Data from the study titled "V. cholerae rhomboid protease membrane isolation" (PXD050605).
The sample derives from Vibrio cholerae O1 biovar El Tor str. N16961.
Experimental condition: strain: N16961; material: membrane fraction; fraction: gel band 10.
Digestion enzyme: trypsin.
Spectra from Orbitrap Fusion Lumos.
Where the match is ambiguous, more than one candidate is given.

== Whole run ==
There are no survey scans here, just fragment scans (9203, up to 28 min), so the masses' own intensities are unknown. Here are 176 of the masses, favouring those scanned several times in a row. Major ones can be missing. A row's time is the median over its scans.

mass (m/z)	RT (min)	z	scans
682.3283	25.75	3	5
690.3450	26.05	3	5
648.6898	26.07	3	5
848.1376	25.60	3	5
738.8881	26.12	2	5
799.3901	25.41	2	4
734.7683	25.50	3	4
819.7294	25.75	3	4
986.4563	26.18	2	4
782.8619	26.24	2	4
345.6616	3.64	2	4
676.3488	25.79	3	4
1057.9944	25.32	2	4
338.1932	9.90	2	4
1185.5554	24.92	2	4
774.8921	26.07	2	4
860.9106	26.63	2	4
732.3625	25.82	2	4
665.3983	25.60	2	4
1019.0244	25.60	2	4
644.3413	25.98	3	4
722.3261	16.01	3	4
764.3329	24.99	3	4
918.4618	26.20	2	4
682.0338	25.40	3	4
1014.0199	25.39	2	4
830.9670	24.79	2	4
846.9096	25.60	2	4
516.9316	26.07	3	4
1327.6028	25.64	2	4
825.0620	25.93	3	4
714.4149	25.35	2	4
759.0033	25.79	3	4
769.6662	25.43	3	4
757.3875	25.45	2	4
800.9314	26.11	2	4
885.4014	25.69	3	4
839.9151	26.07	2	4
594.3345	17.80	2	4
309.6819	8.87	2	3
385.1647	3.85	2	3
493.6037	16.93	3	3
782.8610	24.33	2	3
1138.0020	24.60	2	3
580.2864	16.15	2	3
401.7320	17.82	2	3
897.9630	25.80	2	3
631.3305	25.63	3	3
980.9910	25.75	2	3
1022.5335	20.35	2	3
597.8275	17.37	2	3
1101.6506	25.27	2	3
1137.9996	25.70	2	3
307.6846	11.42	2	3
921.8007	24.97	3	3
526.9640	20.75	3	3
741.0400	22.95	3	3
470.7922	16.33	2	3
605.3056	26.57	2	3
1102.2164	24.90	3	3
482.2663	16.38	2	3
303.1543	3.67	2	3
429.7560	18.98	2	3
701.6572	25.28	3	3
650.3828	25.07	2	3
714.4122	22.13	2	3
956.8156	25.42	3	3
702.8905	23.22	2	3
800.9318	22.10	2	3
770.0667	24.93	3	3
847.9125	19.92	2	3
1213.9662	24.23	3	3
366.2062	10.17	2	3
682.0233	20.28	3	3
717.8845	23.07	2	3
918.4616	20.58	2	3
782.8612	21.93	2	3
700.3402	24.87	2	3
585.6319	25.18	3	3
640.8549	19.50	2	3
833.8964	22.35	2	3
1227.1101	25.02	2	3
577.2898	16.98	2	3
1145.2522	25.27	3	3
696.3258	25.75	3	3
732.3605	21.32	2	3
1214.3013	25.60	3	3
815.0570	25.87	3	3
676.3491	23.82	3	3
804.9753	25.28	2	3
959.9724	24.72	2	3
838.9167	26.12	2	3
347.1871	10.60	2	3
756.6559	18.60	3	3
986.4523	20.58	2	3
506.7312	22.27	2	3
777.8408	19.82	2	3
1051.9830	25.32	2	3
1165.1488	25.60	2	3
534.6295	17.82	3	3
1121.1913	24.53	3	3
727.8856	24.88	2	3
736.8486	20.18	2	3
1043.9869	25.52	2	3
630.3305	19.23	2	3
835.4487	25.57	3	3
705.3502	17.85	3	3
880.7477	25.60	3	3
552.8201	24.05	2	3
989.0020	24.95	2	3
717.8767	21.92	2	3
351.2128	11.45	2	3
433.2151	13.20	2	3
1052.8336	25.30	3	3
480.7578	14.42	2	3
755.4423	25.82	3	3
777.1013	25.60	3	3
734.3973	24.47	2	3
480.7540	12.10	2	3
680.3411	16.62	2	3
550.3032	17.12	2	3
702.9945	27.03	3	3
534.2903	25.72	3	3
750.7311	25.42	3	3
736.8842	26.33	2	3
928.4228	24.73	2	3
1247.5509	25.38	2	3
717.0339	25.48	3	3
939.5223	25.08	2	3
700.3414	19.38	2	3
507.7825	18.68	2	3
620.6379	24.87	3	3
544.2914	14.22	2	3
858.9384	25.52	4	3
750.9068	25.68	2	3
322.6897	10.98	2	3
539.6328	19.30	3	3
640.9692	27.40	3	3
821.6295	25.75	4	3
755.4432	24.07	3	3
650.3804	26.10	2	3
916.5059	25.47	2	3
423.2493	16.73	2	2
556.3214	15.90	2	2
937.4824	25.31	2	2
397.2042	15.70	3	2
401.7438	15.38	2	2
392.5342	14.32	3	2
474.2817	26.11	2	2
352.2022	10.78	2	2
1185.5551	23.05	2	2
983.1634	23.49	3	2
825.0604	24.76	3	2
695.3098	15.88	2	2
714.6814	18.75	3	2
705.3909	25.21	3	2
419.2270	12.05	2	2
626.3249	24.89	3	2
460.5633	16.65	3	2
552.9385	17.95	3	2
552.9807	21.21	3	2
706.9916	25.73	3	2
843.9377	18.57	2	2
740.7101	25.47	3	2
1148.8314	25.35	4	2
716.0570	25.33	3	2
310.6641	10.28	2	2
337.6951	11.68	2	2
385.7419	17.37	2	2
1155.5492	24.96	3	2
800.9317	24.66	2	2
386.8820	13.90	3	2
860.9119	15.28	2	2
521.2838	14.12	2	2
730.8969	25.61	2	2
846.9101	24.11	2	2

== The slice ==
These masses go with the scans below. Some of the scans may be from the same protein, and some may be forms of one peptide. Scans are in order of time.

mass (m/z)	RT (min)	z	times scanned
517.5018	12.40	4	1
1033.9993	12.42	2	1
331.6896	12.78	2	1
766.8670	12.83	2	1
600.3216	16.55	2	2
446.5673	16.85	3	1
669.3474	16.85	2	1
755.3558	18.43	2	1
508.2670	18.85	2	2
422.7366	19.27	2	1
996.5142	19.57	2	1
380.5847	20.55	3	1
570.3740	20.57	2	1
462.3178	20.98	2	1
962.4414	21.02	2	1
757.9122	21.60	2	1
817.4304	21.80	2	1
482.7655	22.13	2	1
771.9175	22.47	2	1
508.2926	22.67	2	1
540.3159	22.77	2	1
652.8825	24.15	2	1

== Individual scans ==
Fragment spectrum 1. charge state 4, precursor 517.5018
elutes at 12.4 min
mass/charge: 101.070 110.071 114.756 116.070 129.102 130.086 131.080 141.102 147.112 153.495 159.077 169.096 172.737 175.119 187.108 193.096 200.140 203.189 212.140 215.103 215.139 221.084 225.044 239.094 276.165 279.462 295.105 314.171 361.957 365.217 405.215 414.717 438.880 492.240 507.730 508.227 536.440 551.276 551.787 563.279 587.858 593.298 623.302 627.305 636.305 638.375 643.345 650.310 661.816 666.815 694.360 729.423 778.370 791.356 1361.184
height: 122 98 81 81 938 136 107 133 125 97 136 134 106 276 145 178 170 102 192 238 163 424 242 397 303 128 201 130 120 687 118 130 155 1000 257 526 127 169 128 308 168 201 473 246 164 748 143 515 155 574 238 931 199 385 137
Peak labels:
mz,ion
101.07,immonium Q
110.07,immonium H
175.12,y1
187.11,a2
215.10,b2
276.17,y2
314.17,b3
492.24,y4
551.28,b10^2
563.28,y5
636.31,b12-H2O^2
650.31,y6
778.37,y7
Ranking:
* VDVITHHANNTSQSASETR (confidence 99%)

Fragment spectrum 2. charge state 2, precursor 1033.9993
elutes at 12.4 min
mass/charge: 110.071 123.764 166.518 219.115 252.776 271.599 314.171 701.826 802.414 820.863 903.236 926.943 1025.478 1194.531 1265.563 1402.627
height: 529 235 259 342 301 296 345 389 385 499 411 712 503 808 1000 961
Peak labels:
mz,ion
110.07,immonium H
314.17,b3
701.83,y13^2
802.41,b7
820.86,y15^2
926.94,y17^2
1025.48,parent-NH3^2
1194.53,y11
1265.56,y12
1402.63,y13
Ranking:
* VDVITHHANNTSQSASETR (confidence 90%)

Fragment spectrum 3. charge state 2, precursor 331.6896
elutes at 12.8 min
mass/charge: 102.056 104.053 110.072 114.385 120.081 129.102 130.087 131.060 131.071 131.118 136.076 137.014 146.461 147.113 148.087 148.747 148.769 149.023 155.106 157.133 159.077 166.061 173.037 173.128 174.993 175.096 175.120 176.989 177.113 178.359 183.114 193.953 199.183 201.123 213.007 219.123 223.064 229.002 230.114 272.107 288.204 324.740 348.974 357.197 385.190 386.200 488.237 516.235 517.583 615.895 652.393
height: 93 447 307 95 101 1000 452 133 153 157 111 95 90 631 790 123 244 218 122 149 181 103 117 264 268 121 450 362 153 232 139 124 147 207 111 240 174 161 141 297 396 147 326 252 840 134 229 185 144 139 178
Peak labels: none
Ranking: unknown

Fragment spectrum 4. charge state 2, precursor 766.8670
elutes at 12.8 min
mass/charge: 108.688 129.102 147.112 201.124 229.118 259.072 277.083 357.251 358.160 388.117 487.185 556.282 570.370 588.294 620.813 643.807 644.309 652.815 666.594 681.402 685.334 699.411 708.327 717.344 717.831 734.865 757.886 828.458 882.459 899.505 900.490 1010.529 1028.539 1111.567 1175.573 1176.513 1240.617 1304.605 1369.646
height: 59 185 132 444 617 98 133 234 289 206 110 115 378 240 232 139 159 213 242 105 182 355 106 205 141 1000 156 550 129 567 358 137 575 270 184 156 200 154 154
Peak labels:
mz,ion
129.10,y1-H2O
147.11,y1
201.12,a2
229.12,b2
277.08,internal EM[Oxidation]
357.25,y3
358.16,b3
487.19,b4-H2O
570.37,y5
588.29,y10^2
620.81,y11-CH4SO^2
643.81,y11-H2O^2
644.31,y11-NH3^2
652.82,y11^2
681.40,y6-H2O
685.33,y12-CH4SO^2
699.41,y6
708.33,y12-H2O^2
717.34,y12^2
734.87,parent-CH4SO^2
828.46,y7
882.46,y8-NH3
899.51,y8
1010.53,y9-H2O
1028.54,y9
1175.57,y10
1240.62,y11-CH4SO
1304.61,y11
Ranking:
* VEEM[Oxidation]EAEEGRPLK (confidence 99%)

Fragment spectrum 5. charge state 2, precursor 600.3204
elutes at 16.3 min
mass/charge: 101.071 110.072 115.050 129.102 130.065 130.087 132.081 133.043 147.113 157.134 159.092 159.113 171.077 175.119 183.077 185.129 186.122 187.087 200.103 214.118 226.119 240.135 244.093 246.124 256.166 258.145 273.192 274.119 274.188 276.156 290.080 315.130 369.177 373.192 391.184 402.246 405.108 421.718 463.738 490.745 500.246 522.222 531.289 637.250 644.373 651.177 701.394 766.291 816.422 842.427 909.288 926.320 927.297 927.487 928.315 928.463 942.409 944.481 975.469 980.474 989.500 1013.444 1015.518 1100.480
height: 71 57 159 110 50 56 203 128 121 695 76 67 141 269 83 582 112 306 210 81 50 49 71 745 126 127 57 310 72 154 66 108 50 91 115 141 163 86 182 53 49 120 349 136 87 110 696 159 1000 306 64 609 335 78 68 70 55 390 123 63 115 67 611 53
Peak labels:
mz,ion
101.07,immonium Q
157.13,a2
175.12,y1
185.13,b2
200.10,internal AQ
244.09,internal QD
256.17,b3
274.19,y2
315.13,internal AQD
402.25,y3
463.74,y8-H2O^2
531.29,y4
644.37,y5
701.39,y6
816.42,y7
944.48,y8
1015.52,y9
Ranking:
* ALAQDGIEQVR (confidence 99%)

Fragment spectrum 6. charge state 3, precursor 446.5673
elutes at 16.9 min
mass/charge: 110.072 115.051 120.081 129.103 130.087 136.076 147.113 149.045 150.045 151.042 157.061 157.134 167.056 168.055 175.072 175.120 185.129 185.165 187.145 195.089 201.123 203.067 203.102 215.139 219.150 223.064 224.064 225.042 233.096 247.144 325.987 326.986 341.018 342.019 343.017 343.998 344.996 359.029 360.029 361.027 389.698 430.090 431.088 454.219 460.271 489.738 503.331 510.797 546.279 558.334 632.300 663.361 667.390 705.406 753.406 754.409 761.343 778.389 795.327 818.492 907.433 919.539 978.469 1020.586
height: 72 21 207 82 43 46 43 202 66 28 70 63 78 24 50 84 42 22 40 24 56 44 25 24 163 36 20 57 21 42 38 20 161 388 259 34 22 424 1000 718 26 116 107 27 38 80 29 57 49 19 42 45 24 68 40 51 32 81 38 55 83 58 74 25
Peak labels:
mz,ion
120.08,immonium F
175.12,y1
219.15,a2
247.14,b2
389.70,y6^2
454.22,y7^2
489.74,y8^2
503.33,y4
546.28,y9^2
663.36,y5
778.39,y6
907.43,y7
978.47,y8
Ranking:
* FVLAEDC[Carbamidomethyl]SIKR (confidence 99%)
Likely also present: SDLTTIARPYAK [z=3] - y1 147.11, b2 203.07, y6 705.41, y7 818.49, y8 919.54, y9 1020.59

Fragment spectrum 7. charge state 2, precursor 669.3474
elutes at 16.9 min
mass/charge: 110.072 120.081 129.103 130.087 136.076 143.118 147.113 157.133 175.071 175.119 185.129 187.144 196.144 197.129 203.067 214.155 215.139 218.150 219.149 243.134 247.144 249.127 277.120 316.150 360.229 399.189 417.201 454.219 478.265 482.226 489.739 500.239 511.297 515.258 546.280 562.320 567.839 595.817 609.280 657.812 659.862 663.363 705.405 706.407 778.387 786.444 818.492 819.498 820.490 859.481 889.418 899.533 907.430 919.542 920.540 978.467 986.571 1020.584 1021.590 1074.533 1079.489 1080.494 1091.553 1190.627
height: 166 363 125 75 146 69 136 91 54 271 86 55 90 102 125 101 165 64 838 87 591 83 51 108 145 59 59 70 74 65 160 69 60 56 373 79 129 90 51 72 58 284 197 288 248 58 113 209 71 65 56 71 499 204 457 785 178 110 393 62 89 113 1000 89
Same neutral mass as scan 6, in a different charge state and at about the same time. Shared peaks include that scan's y1, y5, y6, y7, y7^2, y8, y8^2 and y9^2.
Peak labels:
mz,ion
120.08,immonium F
157.13,internal LA-CO
175.12,y1
185.13,internal LA
219.15,a2
247.14,b2
360.23,b3
454.22,y7^2
489.74,y8^2
546.28,y9^2
595.82,y10^2
663.36,y5
778.39,y6
889.42,y7-H2O
907.43,y7
978.47,y8
1074.53,y9-NH3
1091.55,y9
1190.63,y10
Ranking:
* FVLAEDC[Carbamidomethyl]SIKR (confidence 99%)
Likely also present: SDLTTIARPYAK [z=2] - y1 147.11, b2 203.07, y2 218.15, b3 316.15, b4 417.20, y4 478.27, y6 705.41, y7 818.49, y8 919.54, y9 1020.58

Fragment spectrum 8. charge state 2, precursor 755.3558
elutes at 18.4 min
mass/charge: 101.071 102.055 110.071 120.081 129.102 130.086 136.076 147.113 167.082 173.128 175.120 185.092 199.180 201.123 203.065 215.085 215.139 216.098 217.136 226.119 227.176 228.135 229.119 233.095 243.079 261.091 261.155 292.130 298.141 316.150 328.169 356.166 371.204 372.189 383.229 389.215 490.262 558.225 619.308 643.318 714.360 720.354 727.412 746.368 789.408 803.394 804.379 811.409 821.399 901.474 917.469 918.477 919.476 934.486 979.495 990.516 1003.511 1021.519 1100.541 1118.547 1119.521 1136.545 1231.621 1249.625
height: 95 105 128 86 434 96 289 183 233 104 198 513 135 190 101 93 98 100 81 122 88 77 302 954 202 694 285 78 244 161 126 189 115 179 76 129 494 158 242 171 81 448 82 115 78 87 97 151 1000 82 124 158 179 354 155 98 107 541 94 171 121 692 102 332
Peak labels:
mz,ion
101.07,immonium Q
102.06,a1
129.10,y1-H2O
130.09,y1-NH3
147.11,y1
173.13,internal SL-CO
201.12,internal SL
203.07,internal DS
215.14,internal LT
229.12,internal ID
233.10,a2
243.08,b2-H2O
261.09,b2
261.16,y2
298.14,internal IDS-H2O
316.15,internal IDS
356.17,b3-H2O
371.20,y3-H2O
372.19,y3-NH3
389.22,y3
490.26,y4
558.23,b5-H2O
619.31,y5
720.35,y6
803.39,y7-H2O
804.38,y7-NH3
821.40,y7
934.49,y8
1003.51,y9-H2O
1021.52,y9
1119.52,y10-NH3
1136.55,y10
1231.62,y11-H2O
1249.63,y11
Ranking:
* EMIDSLTTETQNK (confidence 99%)

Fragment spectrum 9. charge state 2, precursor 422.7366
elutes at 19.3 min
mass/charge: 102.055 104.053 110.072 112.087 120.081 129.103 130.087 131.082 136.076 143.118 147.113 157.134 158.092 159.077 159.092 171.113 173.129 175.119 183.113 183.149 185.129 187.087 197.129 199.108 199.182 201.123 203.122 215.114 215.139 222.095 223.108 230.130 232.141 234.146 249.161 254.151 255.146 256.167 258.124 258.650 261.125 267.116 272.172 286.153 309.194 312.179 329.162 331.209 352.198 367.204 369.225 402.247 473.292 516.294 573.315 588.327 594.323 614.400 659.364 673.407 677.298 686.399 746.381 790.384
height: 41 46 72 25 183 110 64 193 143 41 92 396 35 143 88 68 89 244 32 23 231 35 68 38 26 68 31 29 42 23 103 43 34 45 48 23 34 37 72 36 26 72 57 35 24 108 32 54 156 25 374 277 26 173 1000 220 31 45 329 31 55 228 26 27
Peak labels:
mz,ion
112.09,immonium R-NH3
120.08,immonium F
131.08,a2
143.12,internal IG-CO
157.13,internal AI-CO
158.09,y1-NH3
159.08,b2
171.11,internal IG
175.12,y1
185.13,internal AI
254.15,b3-H2O
255.15,y2-NH3
258.65,y4^2
272.17,y2
352.20,y3-NH3
369.23,y3
516.29,y4
573.32,y5
686.40,y6
Ranking:
* SAIGFPPR (confidence 99%)

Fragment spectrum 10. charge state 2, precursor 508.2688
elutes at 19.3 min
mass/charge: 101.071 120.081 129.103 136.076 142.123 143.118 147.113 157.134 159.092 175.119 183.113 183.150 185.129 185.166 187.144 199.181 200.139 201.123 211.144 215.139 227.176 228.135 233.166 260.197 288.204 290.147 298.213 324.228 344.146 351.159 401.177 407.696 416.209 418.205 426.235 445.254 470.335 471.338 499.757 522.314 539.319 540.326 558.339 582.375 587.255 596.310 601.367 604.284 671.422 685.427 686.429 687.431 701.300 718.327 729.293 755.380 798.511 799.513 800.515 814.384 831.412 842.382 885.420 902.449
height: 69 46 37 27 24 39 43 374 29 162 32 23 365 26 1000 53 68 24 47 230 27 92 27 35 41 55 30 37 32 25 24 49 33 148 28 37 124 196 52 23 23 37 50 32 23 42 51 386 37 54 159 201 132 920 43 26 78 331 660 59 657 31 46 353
Peak labels:
mz,ion
101.07,immonium Q
157.13,a2
159.09,immonium W
175.12,y1
185.13,b2
200.14,internal IN-CO
228.14,internal IN
290.15,y2
298.21,b3
401.18,y3-NH3
407.70,y6-NH3^2
416.21,y6^2
418.21,y3
499.76,parent-NH3^2
587.26,y4-NH3
604.28,y4
701.30,y5-NH3
718.33,y5
814.38,y6-NH3
831.41,y6
885.42,y7-NH3
902.45,y7
Ranking:
* LAINWQDR (confidence 99%)

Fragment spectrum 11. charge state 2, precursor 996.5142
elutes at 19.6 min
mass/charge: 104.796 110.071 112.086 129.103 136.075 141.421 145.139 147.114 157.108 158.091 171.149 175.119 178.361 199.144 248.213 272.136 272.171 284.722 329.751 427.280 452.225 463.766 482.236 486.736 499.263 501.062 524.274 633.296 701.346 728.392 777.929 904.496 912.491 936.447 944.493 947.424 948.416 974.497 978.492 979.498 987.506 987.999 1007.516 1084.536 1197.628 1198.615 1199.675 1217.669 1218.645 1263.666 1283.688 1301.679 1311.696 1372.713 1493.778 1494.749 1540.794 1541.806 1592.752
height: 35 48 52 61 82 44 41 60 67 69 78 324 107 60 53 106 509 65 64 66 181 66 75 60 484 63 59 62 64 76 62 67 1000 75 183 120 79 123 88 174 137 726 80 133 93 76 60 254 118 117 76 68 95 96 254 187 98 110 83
Peak labels:
mz,ion
112.09,immonium R-NH3
136.08,immonium Y
157.11,y1-H2O
158.09,y1-NH3
175.12,y1
272.14,y2-NH3
452.23,y3
482.24,b4-NH3
499.26,b4
987.51,parent-H2O^2
988.00,parent-NH3^2
1084.54,b9
1197.63,b10
1263.67,y10
1493.78,y12
1540.79,b13
1541.81,b13 M+1
Ranking:
* RVQDTEQNLIITEYNR (confidence 90%)

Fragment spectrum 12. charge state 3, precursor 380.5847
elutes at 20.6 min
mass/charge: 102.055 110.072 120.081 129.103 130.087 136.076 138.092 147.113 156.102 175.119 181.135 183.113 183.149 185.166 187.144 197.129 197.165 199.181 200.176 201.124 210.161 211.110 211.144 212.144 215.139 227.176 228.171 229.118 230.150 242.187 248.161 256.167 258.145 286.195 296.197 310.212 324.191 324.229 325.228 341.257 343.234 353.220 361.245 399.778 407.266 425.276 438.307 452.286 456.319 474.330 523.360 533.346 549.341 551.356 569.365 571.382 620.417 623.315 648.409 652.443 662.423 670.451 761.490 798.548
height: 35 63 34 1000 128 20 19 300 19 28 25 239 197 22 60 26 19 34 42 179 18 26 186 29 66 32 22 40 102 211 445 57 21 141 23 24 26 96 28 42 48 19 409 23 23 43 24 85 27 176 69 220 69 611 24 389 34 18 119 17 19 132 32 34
Peak labels:
mz,ion
102.06,a1
129.10,y1-H2O
130.09,y1-NH3
147.11,y1
183.15,internal PL-CO
187.14,internal LT-CO
197.13,internal VP
199.18,internal LL-CO
200.18,internal KV-CO
201.12,a2
211.11,b2-H2O
211.14,internal PL
215.14,internal LT
227.18,internal LL
228.17,internal KV
229.12,b2
230.15,y2-H2O
242.19,internal IK
248.16,y2
286.20,y5^2
310.21,internal VPL
324.19,b3-H2O
324.23,internal PLL
341.26,internal VIK
343.23,y3-H2O
361.25,y3
399.78,y7^2
425.28,internal PLLT
438.31,internal IKVP
452.29,b4-H2O
456.32,y8^2
474.33,y4
551.36,b5-H2O
569.37,b5
571.38,y5
648.41,b6-H2O
652.44,y6-H2O
670.45,y6
761.49,b7-H2O
798.55,y7
Ranking:
* EVIKVPLLTK (confidence 99%)

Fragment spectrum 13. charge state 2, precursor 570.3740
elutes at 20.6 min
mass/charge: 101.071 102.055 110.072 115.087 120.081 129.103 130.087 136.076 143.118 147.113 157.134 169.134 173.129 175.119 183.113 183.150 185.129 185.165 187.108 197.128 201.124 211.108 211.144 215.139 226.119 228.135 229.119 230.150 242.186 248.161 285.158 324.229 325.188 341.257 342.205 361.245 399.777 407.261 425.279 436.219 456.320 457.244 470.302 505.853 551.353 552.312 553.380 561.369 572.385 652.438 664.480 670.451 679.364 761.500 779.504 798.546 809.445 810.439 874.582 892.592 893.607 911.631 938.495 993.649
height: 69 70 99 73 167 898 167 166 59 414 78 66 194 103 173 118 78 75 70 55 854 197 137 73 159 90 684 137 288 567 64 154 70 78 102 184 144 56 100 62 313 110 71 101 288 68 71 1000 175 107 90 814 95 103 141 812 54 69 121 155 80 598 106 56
The same neutral mass as scan 12, at another charge and at about the same time. Recurring here: scan 12's b2, y1, y2, y3, y6, y7, y7^2 and y8^2.
Peak labels:
mz,ion
102.06,a1
129.10,y1-H2O
130.09,y1-NH3
147.11,y1
169.13,internal VP-CO
183.15,internal PL-CO
197.13,internal VP
201.12,a2
211.11,b2-H2O
211.14,internal PL
215.14,internal LT
229.12,b2
230.15,y2-H2O
242.19,internal IK
248.16,y2
324.23,internal PLL
341.26,internal VIK
342.21,b3
361.25,y3
399.78,y7^2
425.28,internal PLLT
456.32,y8^2
470.30,b4
505.85,y9^2
551.35,b5-H2O
561.37,parent-H2O^2
652.44,y6-H2O
670.45,y6
761.50,b7-H2O
779.50,b7
798.55,y7
874.58,b8-H2O
892.59,b8
911.63,y8
Ranking:
* EVIKVPLLTK (confidence 99%)

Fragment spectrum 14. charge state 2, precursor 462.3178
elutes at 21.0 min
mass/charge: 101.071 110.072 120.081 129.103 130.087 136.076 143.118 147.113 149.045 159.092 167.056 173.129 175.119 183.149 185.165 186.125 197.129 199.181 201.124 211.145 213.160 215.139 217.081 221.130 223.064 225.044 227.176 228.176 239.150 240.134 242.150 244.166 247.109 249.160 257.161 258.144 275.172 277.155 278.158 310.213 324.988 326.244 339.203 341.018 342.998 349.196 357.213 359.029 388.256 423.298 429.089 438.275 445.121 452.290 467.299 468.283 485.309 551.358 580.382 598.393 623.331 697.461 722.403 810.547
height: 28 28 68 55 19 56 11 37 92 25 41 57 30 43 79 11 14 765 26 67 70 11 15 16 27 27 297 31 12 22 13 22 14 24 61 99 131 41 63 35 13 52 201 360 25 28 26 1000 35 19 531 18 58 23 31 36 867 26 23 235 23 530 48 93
Peak labels:
mz,ion
101.07,immonium Q
129.10,y1-H2O
130.09,y1-NH3
147.11,y1
183.15,internal LP-CO
185.17,internal IV-CO
199.18,a2
211.15,internal LP
213.16,internal IV
227.18,b2
242.15,internal LQ
257.16,y2-H2O
258.14,y2-NH3
275.17,y2
310.21,internal VLP
326.24,b3
339.20,internal PLQ
388.26,y3
423.30,internal IVLP
452.29,internal LPLQ
467.30,y4-H2O
468.28,y4-NH3
485.31,y4
598.39,y5
697.46,y6
810.55,y7
Ranking:
* IIVLPLQK (confidence 99%)

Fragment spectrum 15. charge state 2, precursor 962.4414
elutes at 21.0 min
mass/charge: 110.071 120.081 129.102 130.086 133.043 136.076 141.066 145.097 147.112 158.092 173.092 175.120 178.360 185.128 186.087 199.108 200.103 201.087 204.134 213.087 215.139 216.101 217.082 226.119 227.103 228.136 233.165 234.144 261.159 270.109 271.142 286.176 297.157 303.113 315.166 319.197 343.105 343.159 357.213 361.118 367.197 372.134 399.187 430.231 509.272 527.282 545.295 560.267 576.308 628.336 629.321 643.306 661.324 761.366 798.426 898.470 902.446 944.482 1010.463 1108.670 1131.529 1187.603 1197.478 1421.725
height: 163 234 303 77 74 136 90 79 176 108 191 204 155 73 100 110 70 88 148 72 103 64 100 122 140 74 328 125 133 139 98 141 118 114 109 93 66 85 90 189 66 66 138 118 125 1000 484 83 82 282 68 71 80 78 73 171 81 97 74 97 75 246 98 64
Peak labels:
mz,ion
120.08,immonium F
129.10,y1-H2O
130.09,y1-NH3
133.04,immonium C(cam)
136.08,immonium Y
147.11,y1
173.09,a2
201.09,b2
204.13,y2
303.11,internal C[Carbamidomethyl]AA
315.17,y3-H2O
343.11,b3-H2O
361.12,b3
430.23,y4
509.27,y5-H2O
527.28,y5
628.34,y6
661.32,internal PEYGIT
798.43,y8
944.48,y9-NH3
1187.60,y11
Ranking:
* AEC[Carbamidomethyl]AASFPEYGITPPEGK (confidence 99%)

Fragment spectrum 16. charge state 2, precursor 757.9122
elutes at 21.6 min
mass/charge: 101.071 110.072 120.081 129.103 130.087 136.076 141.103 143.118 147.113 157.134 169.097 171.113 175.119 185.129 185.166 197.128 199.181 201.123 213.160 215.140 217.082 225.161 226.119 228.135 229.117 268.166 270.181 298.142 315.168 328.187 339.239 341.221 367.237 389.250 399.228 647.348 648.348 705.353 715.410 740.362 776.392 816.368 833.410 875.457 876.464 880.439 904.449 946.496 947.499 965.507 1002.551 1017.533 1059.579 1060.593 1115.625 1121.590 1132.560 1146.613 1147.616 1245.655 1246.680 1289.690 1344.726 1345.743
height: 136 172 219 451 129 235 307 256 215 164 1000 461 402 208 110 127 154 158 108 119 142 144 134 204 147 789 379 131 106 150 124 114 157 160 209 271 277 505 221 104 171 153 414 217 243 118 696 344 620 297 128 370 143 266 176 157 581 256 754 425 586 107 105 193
Peak labels:
mz,ion
101.07,immonium Q
143.12,a2
171.11,b2
175.12,y1
270.18,b3
328.19,internal VLD
389.25,y3
705.35,y7
833.41,y8
904.45,y9
1017.53,y10
1132.56,y11
1245.66,y12
1344.73,y13
Ranking:
* VAVLDLAQGSGDLTR (confidence 99%)

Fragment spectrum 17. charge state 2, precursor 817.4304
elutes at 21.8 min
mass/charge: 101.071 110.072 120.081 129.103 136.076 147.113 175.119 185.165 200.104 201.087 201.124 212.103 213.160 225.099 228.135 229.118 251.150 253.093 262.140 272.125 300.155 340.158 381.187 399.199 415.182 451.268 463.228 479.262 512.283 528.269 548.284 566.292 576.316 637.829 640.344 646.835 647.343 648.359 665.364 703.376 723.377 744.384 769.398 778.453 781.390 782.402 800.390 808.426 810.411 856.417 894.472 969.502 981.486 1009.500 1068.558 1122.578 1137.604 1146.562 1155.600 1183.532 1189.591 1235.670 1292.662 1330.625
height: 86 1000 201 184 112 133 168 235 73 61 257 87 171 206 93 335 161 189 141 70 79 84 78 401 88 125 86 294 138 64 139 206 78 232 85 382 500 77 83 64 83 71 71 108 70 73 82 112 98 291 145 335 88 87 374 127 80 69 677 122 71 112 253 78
Peak labels:
mz,ion
101.07,immonium Q
110.07,immonium H
129.10,y1-H2O
147.11,y1
185.17,internal VL-CO
201.12,a2
213.16,internal VL
225.10,internal HS
229.12,b2
251.15,internal IH
253.09,internal HD
262.14,y2
381.19,y3-H2O
399.20,y3
451.27,a4
479.26,b4
512.28,y4
548.28,b5-H2O
566.29,b5
637.83,y11-H2O^2
640.34,y5
646.84,y11^2
647.34,b6-H2O
665.36,b6
703.38,y12^2
744.38,b13^2
778.45,b7
808.43,parent-H2O^2
856.42,y7
969.50,y8
1068.56,y9
1122.58,b10
1137.60,y10-H2O
1155.60,y10
1235.67,b11
1292.66,y11
Ranking:
* DLIHSVLSEQLHDK (confidence 99%)

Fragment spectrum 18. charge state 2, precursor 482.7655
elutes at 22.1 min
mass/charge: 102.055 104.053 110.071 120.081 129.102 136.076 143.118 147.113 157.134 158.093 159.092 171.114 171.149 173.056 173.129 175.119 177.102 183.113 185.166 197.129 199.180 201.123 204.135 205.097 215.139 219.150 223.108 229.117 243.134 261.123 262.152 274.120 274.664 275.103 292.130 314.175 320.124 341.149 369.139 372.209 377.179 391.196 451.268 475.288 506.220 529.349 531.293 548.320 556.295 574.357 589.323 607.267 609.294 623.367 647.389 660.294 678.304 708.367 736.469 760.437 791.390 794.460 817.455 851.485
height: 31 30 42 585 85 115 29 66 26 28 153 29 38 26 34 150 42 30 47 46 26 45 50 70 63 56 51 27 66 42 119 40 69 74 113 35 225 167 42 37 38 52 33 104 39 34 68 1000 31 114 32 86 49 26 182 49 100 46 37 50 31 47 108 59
Peak labels:
mz,ion
120.08,immonium F
129.10,y1-H2O
147.11,y1
159.09,immonium W
177.10,a2
204.14,y2
205.10,b2
372.21,y7-NH3^2
475.29,y5
574.36,y6
760.44,y7
817.46,y8
Ranking:
* FGWVSALGK (confidence 99%)

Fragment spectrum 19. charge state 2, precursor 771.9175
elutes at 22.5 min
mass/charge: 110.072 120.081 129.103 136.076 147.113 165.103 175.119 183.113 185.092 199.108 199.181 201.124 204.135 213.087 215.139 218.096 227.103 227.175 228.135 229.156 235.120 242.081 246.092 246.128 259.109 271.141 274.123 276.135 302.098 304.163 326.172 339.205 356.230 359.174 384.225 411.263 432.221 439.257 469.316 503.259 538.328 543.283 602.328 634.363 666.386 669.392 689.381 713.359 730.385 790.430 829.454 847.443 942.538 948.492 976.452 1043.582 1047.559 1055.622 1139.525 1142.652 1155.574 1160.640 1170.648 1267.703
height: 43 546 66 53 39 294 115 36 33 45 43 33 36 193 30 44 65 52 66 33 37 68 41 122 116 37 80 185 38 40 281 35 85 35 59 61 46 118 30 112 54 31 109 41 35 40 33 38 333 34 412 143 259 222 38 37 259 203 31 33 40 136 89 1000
Peak labels:
mz,ion
120.08,immonium F
175.12,y1
185.09,internal PD-CO
199.18,internal LL-CO
213.09,internal PD
227.18,internal LL
228.14,internal VQ
259.11,b2-NH3
276.14,b2
304.16,y2
326.17,internal PDL
432.22,y3
439.26,internal PDLL
503.26,y4
538.33,internal PDLLV
602.33,y5
666.39,internal PDLLVQ
689.38,y12-H2O^2
713.36,y6-NH3
730.39,y6
829.45,y7
942.54,y8
1055.62,y9
1170.65,y10
1267.70,y11
Ranking:
* FQPDLLVQVAQER (confidence 99%)

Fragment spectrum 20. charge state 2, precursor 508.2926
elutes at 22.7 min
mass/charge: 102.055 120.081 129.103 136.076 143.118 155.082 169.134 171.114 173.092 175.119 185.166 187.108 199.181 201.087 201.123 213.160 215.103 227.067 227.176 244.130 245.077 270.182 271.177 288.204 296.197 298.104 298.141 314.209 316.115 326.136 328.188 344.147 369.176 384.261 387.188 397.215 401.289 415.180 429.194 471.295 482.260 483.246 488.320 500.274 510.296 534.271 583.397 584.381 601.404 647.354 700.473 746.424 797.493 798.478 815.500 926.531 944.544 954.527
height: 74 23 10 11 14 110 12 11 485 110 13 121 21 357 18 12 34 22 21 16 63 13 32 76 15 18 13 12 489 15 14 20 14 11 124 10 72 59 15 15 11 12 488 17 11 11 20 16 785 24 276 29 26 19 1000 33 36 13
Peak labels:
mz,ion
102.06,immonium E
173.09,a2
175.12,y1
185.17,internal VL-CO
187.11,internal DV-CO
199.18,internal LL-CO
201.09,b2
201.12,internal LS
213.16,internal VL
215.10,internal DV
227.07,internal ED-H2O
227.18,internal LL
245.08,internal ED
271.18,y2-NH3
288.20,y2
296.20,internal LSL-H2O
298.10,b3-H2O
314.21,internal LSL
316.12,b3
326.14,internal EDV-H2O
328.19,internal DVL
344.15,internal EDV
384.26,y3-NH3
387.19,a4
401.29,y3
415.18,b4
471.30,y4-NH3
488.32,y4
583.40,y5-H2O
584.38,y5-NH3
601.40,y5
700.47,y6
797.49,y7-H2O
798.48,y7-NH3
815.50,y7
926.53,y8-H2O
944.54,y8
Ranking:
* AEDVLSLLR (confidence 99%)
Likely also present: GLVVLMDIR [z=2] - b2 171.11, b3 270.18, y4 534.27, y5 647.35, y6 746.42

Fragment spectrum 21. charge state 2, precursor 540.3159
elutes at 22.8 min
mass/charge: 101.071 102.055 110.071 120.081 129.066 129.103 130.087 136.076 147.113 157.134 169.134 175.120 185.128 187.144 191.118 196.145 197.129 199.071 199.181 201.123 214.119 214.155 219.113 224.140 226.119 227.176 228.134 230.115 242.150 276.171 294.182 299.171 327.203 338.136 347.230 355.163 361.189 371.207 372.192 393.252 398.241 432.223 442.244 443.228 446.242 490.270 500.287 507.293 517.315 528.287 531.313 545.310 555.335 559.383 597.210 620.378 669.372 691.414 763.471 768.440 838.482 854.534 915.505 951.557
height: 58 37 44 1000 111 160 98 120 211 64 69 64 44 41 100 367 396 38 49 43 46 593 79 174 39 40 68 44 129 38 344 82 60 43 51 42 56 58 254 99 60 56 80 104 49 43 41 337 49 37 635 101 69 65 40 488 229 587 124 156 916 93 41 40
Peak labels:
mz,ion
101.07,a1
120.08,immonium F
129.10,y1-H2O
130.09,y1-NH3
147.11,y1
157.13,internal AI-CO
185.13,internal AI
191.12,internal FA-CO
214.12,internal NV
214.16,a2
219.11,internal FA
224.14,b2-H2O
228.13,internal IN
242.15,b2
276.17,y2-H2O
294.18,y2
299.17,internal AIN
327.20,internal INV
361.19,internal NVF
371.21,b3-H2O
372.19,b3-NH3
393.25,y3
398.24,internal AINV
442.24,b4-H2O
443.23,b4-NH3
446.24,internal FAIN
490.27,y4-NH3
507.29,y4
531.31,parent-H2O^2
555.34,b5-H2O
620.38,y5
669.37,b6-H2O
691.41,y6
768.44,b7-H2O
838.48,y7
915.51,b8-H2O
Ranking:
* QIFAINVFK (confidence 99%)

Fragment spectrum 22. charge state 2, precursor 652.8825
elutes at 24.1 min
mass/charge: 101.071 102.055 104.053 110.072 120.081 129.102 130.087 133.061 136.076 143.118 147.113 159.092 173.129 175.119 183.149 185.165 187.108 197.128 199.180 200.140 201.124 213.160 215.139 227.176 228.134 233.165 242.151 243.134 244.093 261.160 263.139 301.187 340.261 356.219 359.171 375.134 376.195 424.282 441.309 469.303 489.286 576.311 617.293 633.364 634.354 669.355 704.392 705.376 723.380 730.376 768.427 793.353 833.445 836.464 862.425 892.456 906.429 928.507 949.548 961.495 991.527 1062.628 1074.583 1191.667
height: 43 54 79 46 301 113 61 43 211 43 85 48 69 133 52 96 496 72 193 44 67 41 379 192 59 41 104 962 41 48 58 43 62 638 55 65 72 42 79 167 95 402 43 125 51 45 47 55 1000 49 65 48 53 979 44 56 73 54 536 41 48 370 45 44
Peak labels:
mz,ion
102.06,immonium E
120.08,immonium F
173.13,internal SL-CO
175.12,y1
199.18,internal LL-CO
200.14,internal LN-CO
201.12,internal SL
215.14,a2
227.18,internal LL
228.13,internal LN
233.17,internal LF-CO
243.13,b2
261.16,internal LF
340.26,internal LLL
356.22,b3
359.17,y3-NH3
376.20,y3
441.31,a4
469.30,b4
576.31,y5
705.38,y6-H2O
723.38,y6
836.46,y7
949.55,y8
1062.63,y9
1191.67,y10
Ranking:
* LELLLFSLNSR (confidence 99%)

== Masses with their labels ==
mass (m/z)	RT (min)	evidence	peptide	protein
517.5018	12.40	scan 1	VDVITHHANNTSQSASETR	Methyl-accepting chemotaxis protein (Q9KSF8)
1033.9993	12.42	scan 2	VDVITHHANNTSQSASETR	Methyl-accepting chemotaxis protein (Q9KSF8)
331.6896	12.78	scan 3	unknown	-
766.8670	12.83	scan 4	VEEM[Oxidation]EAEEGRPLK	rdgC
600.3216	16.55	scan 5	ALAQDGIEQVR	Methyl-accepting chemotaxis protein (Q9KSF8)
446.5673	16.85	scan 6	FVLAEDC[Carbamidomethyl]SIKR	rdgC
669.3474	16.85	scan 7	FVLAEDC[Carbamidomethyl]SIKR	rdgC
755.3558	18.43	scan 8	EMIDSLTTETQNK	Methyl-accepting chemotaxis protein (Q9KMQ2)
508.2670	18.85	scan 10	LAINWQDR	rdgC
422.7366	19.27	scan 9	SAIGFPPR	Chemotaxis protein CheV (Q9KQJ2)
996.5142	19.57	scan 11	RVQDTEQNLIITEYNR	Chemotaxis protein CheV (Q9KQJ2)
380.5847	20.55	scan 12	EVIKVPLLTK	Chemotaxis protein CheV (Q9KQJ2)
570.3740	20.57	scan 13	EVIKVPLLTK	Chemotaxis protein CheV (Q9KQJ2)
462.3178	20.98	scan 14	IIVLPLQK	Methyl-accepting chemotaxis protein (Q9KSF8)
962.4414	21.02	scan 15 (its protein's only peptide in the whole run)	AEC[Carbamidomethyl]AASFPEYGITPPEGK	Prepilin leader peptidase/N-methyltransferase (H9L4S3) (rests on one peptide)
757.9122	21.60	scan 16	VAVLDLAQGSGDLTR	Methyl-accepting chemotaxis protein (Q9KMQ2)
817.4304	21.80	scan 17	DLIHSVLSEQLHDK	Methyl-accepting chemotaxis protein (Q9KSF8)
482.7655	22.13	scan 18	FGWVSALGK	rdgC
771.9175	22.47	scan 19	FQPDLLVQVAQER	Chemotaxis protein CheV (Q9KQJ2)
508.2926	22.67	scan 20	AEDVLSLLR	rdgC
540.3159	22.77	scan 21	QIFAINVFK	Chemotaxis protein CheV (Q9KQJ2)
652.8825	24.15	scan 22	LELLLFSLNSR	Chemotaxis protein CheV (Q9KQJ2)

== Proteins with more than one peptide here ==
- Scans 1, 2, 5, 14 and 17: 4 peptides of Methyl-accepting chemotaxis protein (VC_1298, Q9KSF8). These scans cover residues 34-47, 74-84, 204-211 and 493-511 of its 543 residues.
- Scans 4, 6, 7, 10, 18 and 20: 5 peptides of Recombination-associated protein RdgC (rdgC, Q9KU12). These scans cover residues 42-50, 87-99, 146-154, 231-238 and 241-251 of its 304 residues.
- Scans 8 and 16: 2 peptides of Methyl-accepting chemotaxis protein (VC_A0268, Q9KMQ2). These scans cover residues 42-54 and 322-336 of its 643 residues.
- Scans 9, 11, 12, 13, 19, 21 and 22: 6 peptides of Chemotaxis protein CheV (VC_2006, Q9KQJ2). These scans cover residues 20-39, 42-51, 77-100 and 296-308 of its 314 residues.